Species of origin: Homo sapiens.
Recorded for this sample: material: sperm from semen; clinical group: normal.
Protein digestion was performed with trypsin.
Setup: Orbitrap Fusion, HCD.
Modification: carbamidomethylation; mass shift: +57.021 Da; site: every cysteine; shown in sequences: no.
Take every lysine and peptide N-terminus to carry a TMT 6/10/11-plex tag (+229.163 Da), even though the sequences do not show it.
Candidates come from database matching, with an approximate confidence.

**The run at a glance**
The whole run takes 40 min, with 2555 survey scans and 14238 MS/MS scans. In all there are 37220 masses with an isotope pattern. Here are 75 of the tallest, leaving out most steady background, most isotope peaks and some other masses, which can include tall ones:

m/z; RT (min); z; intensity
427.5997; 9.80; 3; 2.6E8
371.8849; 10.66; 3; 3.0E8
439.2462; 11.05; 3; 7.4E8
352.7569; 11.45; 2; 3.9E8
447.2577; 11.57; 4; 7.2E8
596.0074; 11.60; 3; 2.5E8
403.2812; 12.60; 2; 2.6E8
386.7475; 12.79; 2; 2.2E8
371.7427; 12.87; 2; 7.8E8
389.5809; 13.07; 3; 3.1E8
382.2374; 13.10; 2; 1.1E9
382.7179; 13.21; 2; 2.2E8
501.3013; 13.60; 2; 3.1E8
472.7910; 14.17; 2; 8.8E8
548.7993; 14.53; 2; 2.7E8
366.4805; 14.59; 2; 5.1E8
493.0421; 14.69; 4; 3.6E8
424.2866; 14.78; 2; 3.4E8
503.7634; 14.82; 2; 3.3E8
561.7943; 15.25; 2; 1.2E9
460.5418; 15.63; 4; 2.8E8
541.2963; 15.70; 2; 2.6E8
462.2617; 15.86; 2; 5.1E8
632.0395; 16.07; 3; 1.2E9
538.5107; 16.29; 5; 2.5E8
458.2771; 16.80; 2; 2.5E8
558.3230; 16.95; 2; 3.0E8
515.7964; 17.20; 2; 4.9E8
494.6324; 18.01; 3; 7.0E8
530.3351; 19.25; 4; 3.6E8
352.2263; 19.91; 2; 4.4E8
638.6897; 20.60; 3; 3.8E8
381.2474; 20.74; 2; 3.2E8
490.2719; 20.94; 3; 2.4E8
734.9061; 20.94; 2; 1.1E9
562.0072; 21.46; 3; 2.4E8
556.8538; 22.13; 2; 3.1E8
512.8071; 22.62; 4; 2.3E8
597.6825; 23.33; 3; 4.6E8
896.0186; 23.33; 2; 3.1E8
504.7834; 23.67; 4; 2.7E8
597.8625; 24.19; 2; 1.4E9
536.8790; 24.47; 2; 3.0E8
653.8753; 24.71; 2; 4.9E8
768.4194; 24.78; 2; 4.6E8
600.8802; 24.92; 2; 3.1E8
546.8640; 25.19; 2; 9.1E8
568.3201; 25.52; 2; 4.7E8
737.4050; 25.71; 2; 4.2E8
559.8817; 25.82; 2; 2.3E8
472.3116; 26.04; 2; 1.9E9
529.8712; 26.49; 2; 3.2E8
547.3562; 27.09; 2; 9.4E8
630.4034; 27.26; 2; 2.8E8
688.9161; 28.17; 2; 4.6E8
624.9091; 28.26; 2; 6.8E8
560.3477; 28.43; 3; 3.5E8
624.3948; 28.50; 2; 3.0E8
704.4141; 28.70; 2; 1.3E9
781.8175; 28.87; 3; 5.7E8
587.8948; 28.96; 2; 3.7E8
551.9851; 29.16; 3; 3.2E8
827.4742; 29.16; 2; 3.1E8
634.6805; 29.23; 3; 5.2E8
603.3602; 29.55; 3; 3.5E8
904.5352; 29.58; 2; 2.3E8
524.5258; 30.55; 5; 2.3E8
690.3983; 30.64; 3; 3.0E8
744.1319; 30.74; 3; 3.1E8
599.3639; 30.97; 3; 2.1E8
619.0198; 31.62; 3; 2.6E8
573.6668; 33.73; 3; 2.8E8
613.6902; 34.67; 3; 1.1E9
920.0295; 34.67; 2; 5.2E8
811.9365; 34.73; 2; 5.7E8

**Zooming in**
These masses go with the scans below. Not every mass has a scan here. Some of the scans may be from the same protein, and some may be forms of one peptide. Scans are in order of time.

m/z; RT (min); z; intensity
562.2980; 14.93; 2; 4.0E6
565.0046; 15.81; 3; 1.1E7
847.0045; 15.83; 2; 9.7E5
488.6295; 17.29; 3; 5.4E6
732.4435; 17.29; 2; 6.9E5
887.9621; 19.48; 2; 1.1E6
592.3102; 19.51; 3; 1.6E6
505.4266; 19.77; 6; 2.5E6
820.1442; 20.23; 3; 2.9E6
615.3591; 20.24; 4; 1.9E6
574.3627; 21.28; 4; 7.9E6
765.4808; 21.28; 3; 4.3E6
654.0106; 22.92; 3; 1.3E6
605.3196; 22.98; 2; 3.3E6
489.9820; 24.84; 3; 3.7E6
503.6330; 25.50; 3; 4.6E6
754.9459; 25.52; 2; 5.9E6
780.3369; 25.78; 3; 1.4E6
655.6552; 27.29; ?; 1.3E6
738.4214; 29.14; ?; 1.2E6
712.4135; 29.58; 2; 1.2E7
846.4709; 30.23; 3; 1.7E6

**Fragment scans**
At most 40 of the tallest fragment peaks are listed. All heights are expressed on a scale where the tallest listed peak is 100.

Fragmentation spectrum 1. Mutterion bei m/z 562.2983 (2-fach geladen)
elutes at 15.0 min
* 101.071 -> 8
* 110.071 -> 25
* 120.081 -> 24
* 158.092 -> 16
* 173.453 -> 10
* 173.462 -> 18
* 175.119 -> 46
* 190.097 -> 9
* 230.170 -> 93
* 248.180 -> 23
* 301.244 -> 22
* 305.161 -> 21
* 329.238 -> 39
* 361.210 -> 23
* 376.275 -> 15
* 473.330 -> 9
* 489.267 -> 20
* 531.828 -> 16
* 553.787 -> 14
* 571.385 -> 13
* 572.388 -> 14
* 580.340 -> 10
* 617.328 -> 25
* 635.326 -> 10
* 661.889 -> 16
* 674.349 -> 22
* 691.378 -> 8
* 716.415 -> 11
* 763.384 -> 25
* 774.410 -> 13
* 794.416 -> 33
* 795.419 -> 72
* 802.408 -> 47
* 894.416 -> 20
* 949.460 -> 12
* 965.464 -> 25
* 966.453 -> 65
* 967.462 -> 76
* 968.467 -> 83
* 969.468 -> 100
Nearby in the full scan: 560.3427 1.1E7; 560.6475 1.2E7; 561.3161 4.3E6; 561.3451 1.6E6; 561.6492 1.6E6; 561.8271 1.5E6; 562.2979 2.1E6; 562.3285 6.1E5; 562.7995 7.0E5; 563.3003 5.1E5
Ranking:
1. MQQGQFR	0.99
Interpreted peaks: 101.071: imm(Q), 120.081: imm(F), 158.092: y1-NH3, 175.119: y1, 230.170: intact tag, 305.161: y2-NH3, 361.210: b1, 489.267: b2, 553.787: parent-NH3++, 617.328: b3, 635.326: y5, 674.349: b4, 763.384: y6, 774.410: a5, 802.408: b5

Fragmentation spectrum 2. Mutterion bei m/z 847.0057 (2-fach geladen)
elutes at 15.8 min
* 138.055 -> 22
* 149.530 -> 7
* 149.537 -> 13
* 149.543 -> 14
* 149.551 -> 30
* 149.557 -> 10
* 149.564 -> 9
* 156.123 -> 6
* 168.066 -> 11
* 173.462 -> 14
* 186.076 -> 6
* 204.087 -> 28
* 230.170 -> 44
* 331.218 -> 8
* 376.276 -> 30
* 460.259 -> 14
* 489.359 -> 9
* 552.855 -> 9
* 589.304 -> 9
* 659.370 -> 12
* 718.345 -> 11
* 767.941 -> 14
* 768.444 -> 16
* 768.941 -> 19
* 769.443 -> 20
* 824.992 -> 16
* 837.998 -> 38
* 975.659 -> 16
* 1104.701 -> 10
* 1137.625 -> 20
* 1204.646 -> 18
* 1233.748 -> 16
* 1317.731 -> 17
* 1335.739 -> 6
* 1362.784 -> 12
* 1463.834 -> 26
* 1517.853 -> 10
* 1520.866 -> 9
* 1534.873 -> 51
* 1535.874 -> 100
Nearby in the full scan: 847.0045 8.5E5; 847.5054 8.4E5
Ranking:
1. TEEEEKIK	0.99
Interpreted peaks: 230.170: intact tag, 331.218: b1, 376.276: y1, 460.259: b2, 489.359: y2, 552.855: y5++, 589.304: b3, 659.370: b7++, 718.345: b4, 837.998: parent-H2O++, 975.659: y4, 1104.701: y5, 1204.646: b6, 1233.748: y6, 1317.731: b7, 1362.784: y7

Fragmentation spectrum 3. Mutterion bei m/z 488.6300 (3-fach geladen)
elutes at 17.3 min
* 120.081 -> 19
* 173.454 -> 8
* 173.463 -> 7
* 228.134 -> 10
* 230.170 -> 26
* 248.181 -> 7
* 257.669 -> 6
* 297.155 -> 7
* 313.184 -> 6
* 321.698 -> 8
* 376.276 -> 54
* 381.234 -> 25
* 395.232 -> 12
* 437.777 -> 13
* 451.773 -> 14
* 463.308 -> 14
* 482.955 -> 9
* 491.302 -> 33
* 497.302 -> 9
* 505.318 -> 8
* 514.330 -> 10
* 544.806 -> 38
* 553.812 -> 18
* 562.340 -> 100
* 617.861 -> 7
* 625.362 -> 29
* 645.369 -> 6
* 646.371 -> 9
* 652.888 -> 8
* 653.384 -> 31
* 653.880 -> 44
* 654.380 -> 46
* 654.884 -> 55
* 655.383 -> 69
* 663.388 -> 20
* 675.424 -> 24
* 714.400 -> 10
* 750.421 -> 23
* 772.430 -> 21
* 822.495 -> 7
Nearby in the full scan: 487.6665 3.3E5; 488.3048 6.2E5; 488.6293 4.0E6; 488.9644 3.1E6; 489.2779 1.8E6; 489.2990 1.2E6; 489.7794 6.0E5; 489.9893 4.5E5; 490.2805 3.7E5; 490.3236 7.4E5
Ranking:
1. RQQFLADK	0.99
Interpreted peaks: 120.081: imm(F), 230.170: intact tag, 257.669: b2++, 313.184: b3-NH3++, 321.698: b3++, 376.276: y1, 395.232: b4++, 451.773: b5++, 482.955: parent-NH3+++, 491.302: y2, 497.302: b2-NH3, 514.330: b2, 544.806: b7++, 562.340: y3, 625.362: b3-NH3, 675.424: y4, 772.430: b4-NH3, 822.495: y5

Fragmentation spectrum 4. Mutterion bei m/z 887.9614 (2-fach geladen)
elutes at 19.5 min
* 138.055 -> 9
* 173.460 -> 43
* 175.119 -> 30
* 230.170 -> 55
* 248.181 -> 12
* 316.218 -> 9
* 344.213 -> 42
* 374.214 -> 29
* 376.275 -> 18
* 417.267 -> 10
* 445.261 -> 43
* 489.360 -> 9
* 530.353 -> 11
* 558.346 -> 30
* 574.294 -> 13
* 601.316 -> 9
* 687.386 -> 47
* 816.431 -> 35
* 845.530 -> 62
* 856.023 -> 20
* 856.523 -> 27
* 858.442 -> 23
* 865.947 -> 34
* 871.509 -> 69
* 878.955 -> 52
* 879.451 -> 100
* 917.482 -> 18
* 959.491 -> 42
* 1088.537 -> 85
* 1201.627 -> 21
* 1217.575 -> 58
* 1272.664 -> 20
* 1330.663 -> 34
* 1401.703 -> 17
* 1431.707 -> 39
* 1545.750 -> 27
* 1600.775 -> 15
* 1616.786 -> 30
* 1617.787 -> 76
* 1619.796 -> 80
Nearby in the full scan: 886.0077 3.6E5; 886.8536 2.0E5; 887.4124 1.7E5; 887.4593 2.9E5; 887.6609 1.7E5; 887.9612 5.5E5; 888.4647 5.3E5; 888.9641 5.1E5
Ranking:
1. NTIEETGNLAEQAR	0.99
Interpreted peaks: 175.119: y1, 230.170: intact tag, 316.218: a1, 344.213: b1, 374.214: y3, 417.267: a2, 445.261: b2, 530.353: a3, 558.346: b3, 574.294: y5, 687.386: b4, 816.431: b5, 858.442: y8, 878.955: parent-H2O++, 879.451: parent-NH3++, 917.482: b6, 959.491: y9, 1088.537: b8, 1201.627: b9, 1217.575: y11, 1272.664: b10, 1330.663: y12, 1401.703: b11, 1431.707: y13

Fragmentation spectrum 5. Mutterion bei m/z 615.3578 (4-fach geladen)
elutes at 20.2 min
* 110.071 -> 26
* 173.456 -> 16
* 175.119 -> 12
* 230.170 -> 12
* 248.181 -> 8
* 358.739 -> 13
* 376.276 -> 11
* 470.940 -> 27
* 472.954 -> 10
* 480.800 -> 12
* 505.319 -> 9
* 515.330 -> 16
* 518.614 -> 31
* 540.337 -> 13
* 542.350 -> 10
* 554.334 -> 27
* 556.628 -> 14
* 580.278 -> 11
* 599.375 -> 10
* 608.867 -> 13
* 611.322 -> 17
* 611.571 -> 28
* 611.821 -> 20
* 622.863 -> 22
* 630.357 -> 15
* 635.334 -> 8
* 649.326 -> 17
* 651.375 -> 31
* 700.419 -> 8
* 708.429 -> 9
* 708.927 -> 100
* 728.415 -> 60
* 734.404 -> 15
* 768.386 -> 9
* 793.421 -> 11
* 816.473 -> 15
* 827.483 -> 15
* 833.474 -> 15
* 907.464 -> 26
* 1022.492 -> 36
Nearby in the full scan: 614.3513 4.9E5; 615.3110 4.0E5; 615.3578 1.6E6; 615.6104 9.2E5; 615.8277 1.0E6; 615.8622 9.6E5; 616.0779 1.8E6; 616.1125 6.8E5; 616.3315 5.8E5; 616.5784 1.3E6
Ranking:
1. IQAGEVSQPSKEQLEK	0.90
Interpreted peaks: 230.170: intact tag, 376.276: y1, 472.954: y8+++, 505.319: y2, 542.350: b3, 599.375: b4, 700.419: y8-NH3++, 708.927: y8++, 728.415: b5, 816.473: y10++, 827.483: b6
Looks chimeric with: KEPFFHGHDNYDQLVR (4+, m/z 615.83): 175.119: y1, 515.330: y4, 630.357: y5, 793.421: y6, 907.464: y7, 1022.492: y8

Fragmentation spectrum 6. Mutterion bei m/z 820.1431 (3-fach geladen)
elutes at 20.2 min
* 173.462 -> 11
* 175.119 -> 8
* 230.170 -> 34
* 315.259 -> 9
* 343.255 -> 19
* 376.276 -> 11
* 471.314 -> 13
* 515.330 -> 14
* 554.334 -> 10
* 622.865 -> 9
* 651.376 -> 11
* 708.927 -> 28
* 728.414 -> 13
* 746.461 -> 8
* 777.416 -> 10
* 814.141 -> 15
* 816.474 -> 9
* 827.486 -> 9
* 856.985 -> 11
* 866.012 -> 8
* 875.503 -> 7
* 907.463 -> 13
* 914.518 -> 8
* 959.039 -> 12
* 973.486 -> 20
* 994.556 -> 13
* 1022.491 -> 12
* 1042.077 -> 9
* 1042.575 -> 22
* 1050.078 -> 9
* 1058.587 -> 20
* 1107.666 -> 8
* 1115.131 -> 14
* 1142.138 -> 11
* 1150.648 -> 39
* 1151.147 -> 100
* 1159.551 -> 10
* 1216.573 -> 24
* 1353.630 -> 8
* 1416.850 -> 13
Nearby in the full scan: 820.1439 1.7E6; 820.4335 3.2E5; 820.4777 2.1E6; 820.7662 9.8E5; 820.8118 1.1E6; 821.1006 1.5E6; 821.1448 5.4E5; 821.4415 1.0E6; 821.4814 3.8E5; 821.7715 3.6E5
The same neutral mass as scan 5, in a different charge state and at about the same time. Shared peaks include scan 5's b5, b6, y1, y8++ and y10++.
Ranking:
1. IQAGEVSQPSKEQLEK	0.99
Interpreted peaks: 230.170: intact tag, 315.259: a1, 343.255: b1, 376.276: y1, 471.314: b2, 708.927: y8++, 728.414: b5, 746.461: y4, 814.141: parent-H2O+++, 816.474: y10++, 827.486: b6, 856.985: b12++, 866.012: y11++, 875.503: y5, 914.518: b7, 959.039: y13++, 994.556: y14++, 1042.077: b15++, 1042.575: b8, 1050.078: y15-NH3++, 1058.587: y15++, 1416.850: y8
Looks chimeric with: KEPFFHGHDNYDQLVR (3+, m/z 820.77): 175.119: y1, 515.330: y4, 907.463: y7, 1022.491: y8, 1107.666: b5, 1159.551: y9, 1216.573: y10, 1353.630: y11

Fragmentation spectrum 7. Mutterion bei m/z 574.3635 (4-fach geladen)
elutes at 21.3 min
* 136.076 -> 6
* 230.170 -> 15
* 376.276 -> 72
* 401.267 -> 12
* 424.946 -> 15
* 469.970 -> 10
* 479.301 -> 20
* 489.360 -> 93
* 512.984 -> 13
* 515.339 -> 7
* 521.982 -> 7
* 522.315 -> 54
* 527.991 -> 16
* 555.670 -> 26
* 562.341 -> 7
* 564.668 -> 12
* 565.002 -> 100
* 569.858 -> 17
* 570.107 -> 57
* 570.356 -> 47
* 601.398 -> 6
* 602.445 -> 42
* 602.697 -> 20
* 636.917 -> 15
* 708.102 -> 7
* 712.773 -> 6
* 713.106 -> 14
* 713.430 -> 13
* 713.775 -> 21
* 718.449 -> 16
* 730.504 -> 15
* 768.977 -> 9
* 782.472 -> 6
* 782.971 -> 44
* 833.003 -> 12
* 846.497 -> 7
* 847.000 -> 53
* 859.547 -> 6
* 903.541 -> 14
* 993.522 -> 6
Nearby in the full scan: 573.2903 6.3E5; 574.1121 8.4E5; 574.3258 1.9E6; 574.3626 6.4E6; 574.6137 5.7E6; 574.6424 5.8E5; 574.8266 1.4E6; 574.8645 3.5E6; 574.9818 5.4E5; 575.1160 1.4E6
Ranking:
1. KKQEAYEQLLK	0.99
Interpreted peaks: 136.076: imm(Y), 230.170: intact tag, 376.276: y1, 401.267: b4+++, 424.946: b5+++, 479.301: b6+++, 489.360: y2, 522.315: b7+++, 565.002: b8+++, 569.858: parent-H2O++++, 570.107: parent-NH3++++, 570.356: parent-NH3++++ isotope, 601.398: b4++, 602.445: y3, 602.697: b9+++, 636.917: b5++, 718.449: b6++, 730.504: y4, 782.971: b7++, 847.000: b8++, 859.547: y5, 903.541: b9++

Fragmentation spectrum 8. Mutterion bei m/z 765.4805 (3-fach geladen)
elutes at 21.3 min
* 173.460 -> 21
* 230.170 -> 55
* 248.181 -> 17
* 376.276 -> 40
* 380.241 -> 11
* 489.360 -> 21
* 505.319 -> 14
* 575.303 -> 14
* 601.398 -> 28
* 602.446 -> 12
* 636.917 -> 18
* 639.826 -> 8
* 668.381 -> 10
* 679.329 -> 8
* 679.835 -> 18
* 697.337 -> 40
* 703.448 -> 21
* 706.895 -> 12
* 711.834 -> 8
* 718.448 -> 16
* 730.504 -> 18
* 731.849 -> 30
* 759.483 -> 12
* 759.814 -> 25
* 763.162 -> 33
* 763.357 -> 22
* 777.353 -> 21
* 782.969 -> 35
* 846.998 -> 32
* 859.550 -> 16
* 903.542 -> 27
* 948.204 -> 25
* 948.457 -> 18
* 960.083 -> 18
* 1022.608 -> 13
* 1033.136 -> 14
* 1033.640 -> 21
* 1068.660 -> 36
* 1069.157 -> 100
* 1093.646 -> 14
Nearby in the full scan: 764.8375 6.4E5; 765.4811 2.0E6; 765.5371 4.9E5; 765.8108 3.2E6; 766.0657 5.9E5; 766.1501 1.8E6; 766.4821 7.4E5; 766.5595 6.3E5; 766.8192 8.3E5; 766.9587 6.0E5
The same neutral mass as scan 7, at another charge and at about the same time. Recurring here: scan 7's b7++, b8++, b9++, y1, y2, y3, y4 and y5.
Ranking:
1. KKQEAYEQLLK	0.99
Interpreted peaks: 230.170: intact tag, 376.276: y1, 489.360: y2, 601.398: b4++, 602.446: y3, 636.917: b5++, 718.448: b6++, 730.504: y4, 759.483: parent-H2O+++, 759.814: parent-H2O+++ isotope, 782.969: b7++, 846.998: b8++, 859.550: y5, 903.542: b9++, 960.083: b10++, 1022.608: y6, 1093.646: y7

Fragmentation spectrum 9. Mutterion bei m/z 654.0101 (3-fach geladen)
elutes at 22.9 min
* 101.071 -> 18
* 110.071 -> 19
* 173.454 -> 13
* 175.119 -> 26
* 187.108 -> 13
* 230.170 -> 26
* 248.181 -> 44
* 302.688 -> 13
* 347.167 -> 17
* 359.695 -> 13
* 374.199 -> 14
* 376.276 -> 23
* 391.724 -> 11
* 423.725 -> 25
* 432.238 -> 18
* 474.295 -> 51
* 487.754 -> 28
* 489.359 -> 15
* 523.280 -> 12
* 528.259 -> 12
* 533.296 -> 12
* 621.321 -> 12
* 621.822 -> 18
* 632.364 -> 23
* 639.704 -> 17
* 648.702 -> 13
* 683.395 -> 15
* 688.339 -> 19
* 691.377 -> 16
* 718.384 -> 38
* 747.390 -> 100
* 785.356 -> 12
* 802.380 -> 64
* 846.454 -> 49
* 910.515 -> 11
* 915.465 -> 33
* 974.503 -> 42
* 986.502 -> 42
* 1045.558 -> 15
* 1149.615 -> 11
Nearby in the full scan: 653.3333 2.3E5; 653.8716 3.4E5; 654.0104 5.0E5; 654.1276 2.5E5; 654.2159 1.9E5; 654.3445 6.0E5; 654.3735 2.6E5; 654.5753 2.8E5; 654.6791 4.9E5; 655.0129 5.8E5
Ranking:
1. VM[Oxidation]GVDVQALNNQVGDR	0.99
Interpreted peaks: 101.071: imm(Q), 175.119: y1, 230.170: intact tag, 347.167: y3, 533.296: b3, 632.364: b4, 683.395: b5-CH4SO, 688.339: y6, 747.390: b5, 785.356: y7-NH3, 802.380: y7, 846.454: b6, 910.515: b7-CH4SO, 915.465: y8, 986.502: y9, 1045.558: b8

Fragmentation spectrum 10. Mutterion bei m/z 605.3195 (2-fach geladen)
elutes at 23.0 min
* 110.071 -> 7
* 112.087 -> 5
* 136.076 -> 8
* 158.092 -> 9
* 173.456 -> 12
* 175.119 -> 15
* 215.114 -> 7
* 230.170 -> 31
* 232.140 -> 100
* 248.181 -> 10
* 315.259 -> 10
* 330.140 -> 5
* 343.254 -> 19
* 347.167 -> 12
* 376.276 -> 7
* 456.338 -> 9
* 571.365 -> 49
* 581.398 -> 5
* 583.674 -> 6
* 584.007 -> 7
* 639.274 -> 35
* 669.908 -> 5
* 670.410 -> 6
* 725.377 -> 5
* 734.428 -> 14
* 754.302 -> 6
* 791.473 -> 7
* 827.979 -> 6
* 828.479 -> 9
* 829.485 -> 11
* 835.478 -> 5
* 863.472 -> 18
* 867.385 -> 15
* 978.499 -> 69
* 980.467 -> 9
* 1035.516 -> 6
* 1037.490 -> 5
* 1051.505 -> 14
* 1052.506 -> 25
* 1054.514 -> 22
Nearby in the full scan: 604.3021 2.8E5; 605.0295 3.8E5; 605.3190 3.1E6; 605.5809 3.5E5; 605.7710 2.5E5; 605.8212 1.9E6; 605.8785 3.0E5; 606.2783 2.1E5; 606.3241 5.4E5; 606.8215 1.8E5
Ranking:
1. LLDYEDGR	0.99
Interpreted peaks: 112.087: imm(R-NH3), 136.076: imm(Y), 158.092: y1-NH3, 175.119: y1, 215.114: y2-NH3, 230.170: intact tag, 232.140: y2, 315.259: a1, 330.140: y3-NH3, 343.254: b1, 347.167: y3, 456.338: b2, 571.365: b3, 639.274: y5, 734.428: b4, 754.302: y6, 835.478: a5, 863.472: b5, 867.385: y7, 978.499: b6, 1035.516: b7

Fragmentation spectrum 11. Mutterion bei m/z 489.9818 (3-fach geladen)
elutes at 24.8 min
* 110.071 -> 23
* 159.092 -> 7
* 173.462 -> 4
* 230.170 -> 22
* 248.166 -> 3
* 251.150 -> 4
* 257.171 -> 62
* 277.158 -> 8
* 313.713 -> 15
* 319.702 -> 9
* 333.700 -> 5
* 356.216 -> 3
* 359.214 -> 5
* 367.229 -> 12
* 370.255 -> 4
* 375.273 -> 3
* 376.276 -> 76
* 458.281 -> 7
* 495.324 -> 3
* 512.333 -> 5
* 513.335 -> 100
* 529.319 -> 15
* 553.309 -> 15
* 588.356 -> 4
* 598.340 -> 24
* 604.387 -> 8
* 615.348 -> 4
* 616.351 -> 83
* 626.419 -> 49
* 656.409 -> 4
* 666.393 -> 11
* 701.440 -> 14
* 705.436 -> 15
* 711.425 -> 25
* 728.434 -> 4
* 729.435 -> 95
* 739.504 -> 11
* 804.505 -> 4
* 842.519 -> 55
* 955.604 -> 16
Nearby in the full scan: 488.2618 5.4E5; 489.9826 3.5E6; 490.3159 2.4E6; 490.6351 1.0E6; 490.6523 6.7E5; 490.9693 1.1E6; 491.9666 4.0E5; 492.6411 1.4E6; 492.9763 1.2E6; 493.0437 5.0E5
Ranking:
1. EVASIILHK	0.99
Interpreted peaks: 110.071: imm(H), 230.170: intact tag, 251.150: int. LH, 257.171: y2++, 313.713: y3++, 359.214: b1, 370.255: y4++, 376.276: y1, 458.281: b2, 495.324: y2-H2O, 513.335: y2, 529.319: b3, 588.356: a4, 598.340: b4-H2O, 616.351: b4, 626.419: y3, 701.440: a5, 711.425: b5-H2O, 729.435: b5, 739.504: y4, 842.519: b6, 955.604: b7
Looks chimeric with: HWLVTDIK (3+, m/z 490.63): 553.309: b2, 604.387: y3, 666.393: b3, 705.436: y4, 804.505: y5

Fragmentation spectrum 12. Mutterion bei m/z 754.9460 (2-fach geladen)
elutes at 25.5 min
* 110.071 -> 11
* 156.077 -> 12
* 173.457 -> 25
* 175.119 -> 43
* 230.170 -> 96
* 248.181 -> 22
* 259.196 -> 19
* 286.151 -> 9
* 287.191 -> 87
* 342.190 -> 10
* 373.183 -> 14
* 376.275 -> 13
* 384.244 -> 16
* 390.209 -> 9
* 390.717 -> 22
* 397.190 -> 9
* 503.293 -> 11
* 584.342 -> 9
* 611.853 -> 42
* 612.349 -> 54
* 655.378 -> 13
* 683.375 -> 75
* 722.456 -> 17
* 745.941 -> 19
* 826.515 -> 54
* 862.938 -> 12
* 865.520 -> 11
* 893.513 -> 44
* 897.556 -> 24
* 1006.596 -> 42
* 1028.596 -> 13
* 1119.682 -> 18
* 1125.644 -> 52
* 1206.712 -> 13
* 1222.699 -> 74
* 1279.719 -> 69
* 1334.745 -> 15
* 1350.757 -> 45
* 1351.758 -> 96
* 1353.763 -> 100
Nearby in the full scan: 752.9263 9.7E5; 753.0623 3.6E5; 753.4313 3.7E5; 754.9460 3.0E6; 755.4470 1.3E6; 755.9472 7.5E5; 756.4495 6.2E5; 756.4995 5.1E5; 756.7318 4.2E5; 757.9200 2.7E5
Ranking:
1. GPPMAPIIISQR	0.99
Interpreted peaks: 175.119: y1, 230.170: intact tag, 259.196: a1, 286.151: y2-NH3, 287.191: b1, 373.183: y3-NH3, 384.244: b2, 390.209: y3, 397.190: int. PPMA, 503.293: y4, 611.853: y11++, 612.349: y11++ isotope, 655.378: a5, 683.375: b5, 745.941: parent-H2O++, 826.515: y7, 865.520: a7, 893.513: b7, 897.556: y8, 1006.596: b8, 1028.596: y9, 1119.682: b9, 1125.644: y10, 1206.712: b10, 1222.699: y11

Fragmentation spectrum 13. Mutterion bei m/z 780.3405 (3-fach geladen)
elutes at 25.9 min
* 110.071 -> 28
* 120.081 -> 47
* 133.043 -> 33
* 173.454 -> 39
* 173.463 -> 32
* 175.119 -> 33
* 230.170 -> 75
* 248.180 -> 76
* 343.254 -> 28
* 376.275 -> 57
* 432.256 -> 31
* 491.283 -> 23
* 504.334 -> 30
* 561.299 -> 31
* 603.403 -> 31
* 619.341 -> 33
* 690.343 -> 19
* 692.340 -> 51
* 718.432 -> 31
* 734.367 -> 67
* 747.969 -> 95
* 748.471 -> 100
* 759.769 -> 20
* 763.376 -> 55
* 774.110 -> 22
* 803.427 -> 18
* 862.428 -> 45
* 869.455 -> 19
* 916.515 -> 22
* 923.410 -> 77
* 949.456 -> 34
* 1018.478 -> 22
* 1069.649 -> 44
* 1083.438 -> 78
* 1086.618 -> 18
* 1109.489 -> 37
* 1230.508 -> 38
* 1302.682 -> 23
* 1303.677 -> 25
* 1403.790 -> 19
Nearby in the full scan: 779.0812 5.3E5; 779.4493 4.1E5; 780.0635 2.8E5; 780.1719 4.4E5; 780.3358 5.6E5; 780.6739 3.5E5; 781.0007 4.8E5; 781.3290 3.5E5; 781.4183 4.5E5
Ranking:
1. FNQDQSCFCCAMETGVR	0.90
Interpreted peaks: 120.081: imm(F), 133.043: imm(C(cam)), 175.119: y1, 230.170: intact tag, 432.256: y4, 491.283: b2, 561.299: y5, 619.341: b3, 692.340: y6, 734.367: b4, 763.376: y7, 862.428: b5, 923.410: y8, 949.456: b6, 1083.438: y9, 1109.489: b7, 1230.508: y10

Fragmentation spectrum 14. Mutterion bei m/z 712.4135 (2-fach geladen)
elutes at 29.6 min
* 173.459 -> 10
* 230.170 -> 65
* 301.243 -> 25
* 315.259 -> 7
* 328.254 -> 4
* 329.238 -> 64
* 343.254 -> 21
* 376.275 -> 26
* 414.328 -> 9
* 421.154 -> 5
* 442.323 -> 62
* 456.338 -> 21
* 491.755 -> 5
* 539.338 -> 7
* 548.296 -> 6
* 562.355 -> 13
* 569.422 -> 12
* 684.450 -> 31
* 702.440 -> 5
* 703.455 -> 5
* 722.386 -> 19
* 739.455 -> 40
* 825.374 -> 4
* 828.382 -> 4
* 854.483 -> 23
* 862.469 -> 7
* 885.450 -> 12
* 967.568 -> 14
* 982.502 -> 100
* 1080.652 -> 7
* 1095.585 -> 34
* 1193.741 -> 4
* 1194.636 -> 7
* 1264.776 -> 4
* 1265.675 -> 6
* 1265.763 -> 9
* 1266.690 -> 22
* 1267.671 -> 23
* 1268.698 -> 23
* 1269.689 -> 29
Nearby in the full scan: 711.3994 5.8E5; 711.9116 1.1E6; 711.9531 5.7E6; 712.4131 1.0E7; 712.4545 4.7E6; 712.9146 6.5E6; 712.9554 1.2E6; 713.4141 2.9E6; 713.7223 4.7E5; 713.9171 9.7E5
Ranking:
1. VLPYCWK	0.99
Interpreted peaks: 230.170: intact tag, 301.243: a1, 329.238: b1, 376.275: y1, 414.328: a2, 421.154: int. PYC, 442.323: b2, 491.755: y5++, 548.296: y6++, 562.355: y2, 702.440: b4, 722.386: y3, 862.469: b5, 885.450: y4, 982.502: y5, 1095.585: y6
Looks chimeric with: ILIDSIYK (2+, m/z 711.95): 456.338: b2, 539.338: y2, 569.422: b3, 684.450: b4, 739.455: y4, 854.483: y5, 967.568: y6, 1080.652: y7

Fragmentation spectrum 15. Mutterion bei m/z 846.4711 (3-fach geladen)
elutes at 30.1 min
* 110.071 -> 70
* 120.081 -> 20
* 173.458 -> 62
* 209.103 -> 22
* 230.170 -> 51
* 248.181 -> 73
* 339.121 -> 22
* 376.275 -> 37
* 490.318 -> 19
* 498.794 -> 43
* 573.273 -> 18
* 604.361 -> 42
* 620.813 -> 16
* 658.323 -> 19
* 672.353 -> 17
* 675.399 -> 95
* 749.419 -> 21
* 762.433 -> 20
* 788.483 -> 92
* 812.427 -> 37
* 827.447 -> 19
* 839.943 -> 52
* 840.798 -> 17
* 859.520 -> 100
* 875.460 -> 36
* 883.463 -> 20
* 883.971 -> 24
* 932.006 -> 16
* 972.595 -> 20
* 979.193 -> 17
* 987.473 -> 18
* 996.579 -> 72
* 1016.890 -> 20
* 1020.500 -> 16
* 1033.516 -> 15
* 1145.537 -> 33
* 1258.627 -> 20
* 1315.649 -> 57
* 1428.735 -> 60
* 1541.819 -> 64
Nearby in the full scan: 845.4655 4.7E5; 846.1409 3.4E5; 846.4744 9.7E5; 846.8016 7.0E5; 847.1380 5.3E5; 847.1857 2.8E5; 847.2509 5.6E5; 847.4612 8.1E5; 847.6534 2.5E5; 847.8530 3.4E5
Ranking:
1. Q[Ammonia-loss]TISNACGTIGLIHAIANNK	0.45
2. QTISN[Ammonia-loss]ACGTIGLIHAIANNK	0.25
Interpreted peaks, assuming the first: 110.071: imm(H), 209.103: int. HA, 230.170: intact tag, 376.275: y1, 490.318: y2, 498.794: y7++, 604.361: y3, 675.399: y4, 788.483: y5, 827.447: b6, 839.943: b14++, 840.798: parent-NH3+++, 859.520: y6, 875.460: b15++, 932.006: b16++, 987.473: b7, 996.579: y7, 1145.537: b9, 1258.627: b10, 1315.649: b11, 1428.735: b12, 1541.819: b13

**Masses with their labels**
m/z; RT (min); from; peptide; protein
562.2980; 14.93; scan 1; MQQGQFR; RIBC1
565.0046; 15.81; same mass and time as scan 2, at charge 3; TEEEEKIK; UCHL3
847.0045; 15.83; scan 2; TEEEEKIK; UCHL3
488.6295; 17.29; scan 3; RQQFLADK; MNS1
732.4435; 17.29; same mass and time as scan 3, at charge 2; RQQFLADK; MNS1
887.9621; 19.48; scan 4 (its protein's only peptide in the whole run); NTIEETGNLAEQAR; LAMC1 (rests on one peptide)
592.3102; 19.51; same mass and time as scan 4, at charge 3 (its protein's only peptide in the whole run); NTIEETGNLAEQAR; LAMC1 (rests on one peptide)
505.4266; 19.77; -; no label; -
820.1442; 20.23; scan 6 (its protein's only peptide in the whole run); IQAGEVSQPSKEQLEK; PYM1 (rests on one peptide)
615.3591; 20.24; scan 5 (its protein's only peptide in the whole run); IQAGEVSQPSKEQLEK; PYM1 (rests on one peptide)
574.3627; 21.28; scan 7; KKQEAYEQLLK; MNS1
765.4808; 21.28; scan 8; KKQEAYEQLLK; MNS1
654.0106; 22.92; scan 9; VM[Oxidation]GVDVQALNNQVGDR; RIBC1
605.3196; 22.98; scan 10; LLDYEDGR; TSBP1
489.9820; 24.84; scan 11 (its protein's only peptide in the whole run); EVASIILHK; PRSS55 (rests on one peptide)
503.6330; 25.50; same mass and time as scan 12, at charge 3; GPPMAPIIISQR; TSBP1
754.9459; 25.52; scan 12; GPPMAPIIISQR; TSBP1
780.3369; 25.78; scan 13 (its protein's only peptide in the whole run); FNQDQSCFCCAMETGVR; WDR45 (rests on one peptide)
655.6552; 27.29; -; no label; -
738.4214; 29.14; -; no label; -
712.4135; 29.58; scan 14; VLPYCWK; RIBC1
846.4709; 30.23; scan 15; Q[Ammonia-loss]TISNACGTIGLIHAIANNK (only a guess); UCHL3, if the peptide is right

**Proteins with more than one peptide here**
- Scans 1, 9 and 14: 3 peptides of RIB43A-like with coiled-coils protein 1 (RIBC1, Q8N443). These scans cover residues 37-52, 155-161 and 269-275 of its 379 residues.
- Scans 3, 7 and 8: 2 peptides of Meiosis-specific nuclear structural protein 1 (MNS1, Q8NEH6). These scans cover residues 201-211 and 416-423 of its 495 residues.
- Scans 10 and 12: 2 peptides of Testis-expressed basic protein 1 (TSBP1, Q5SRN2). These scans cover residues 48-55 and 180-191 of its 563 residues.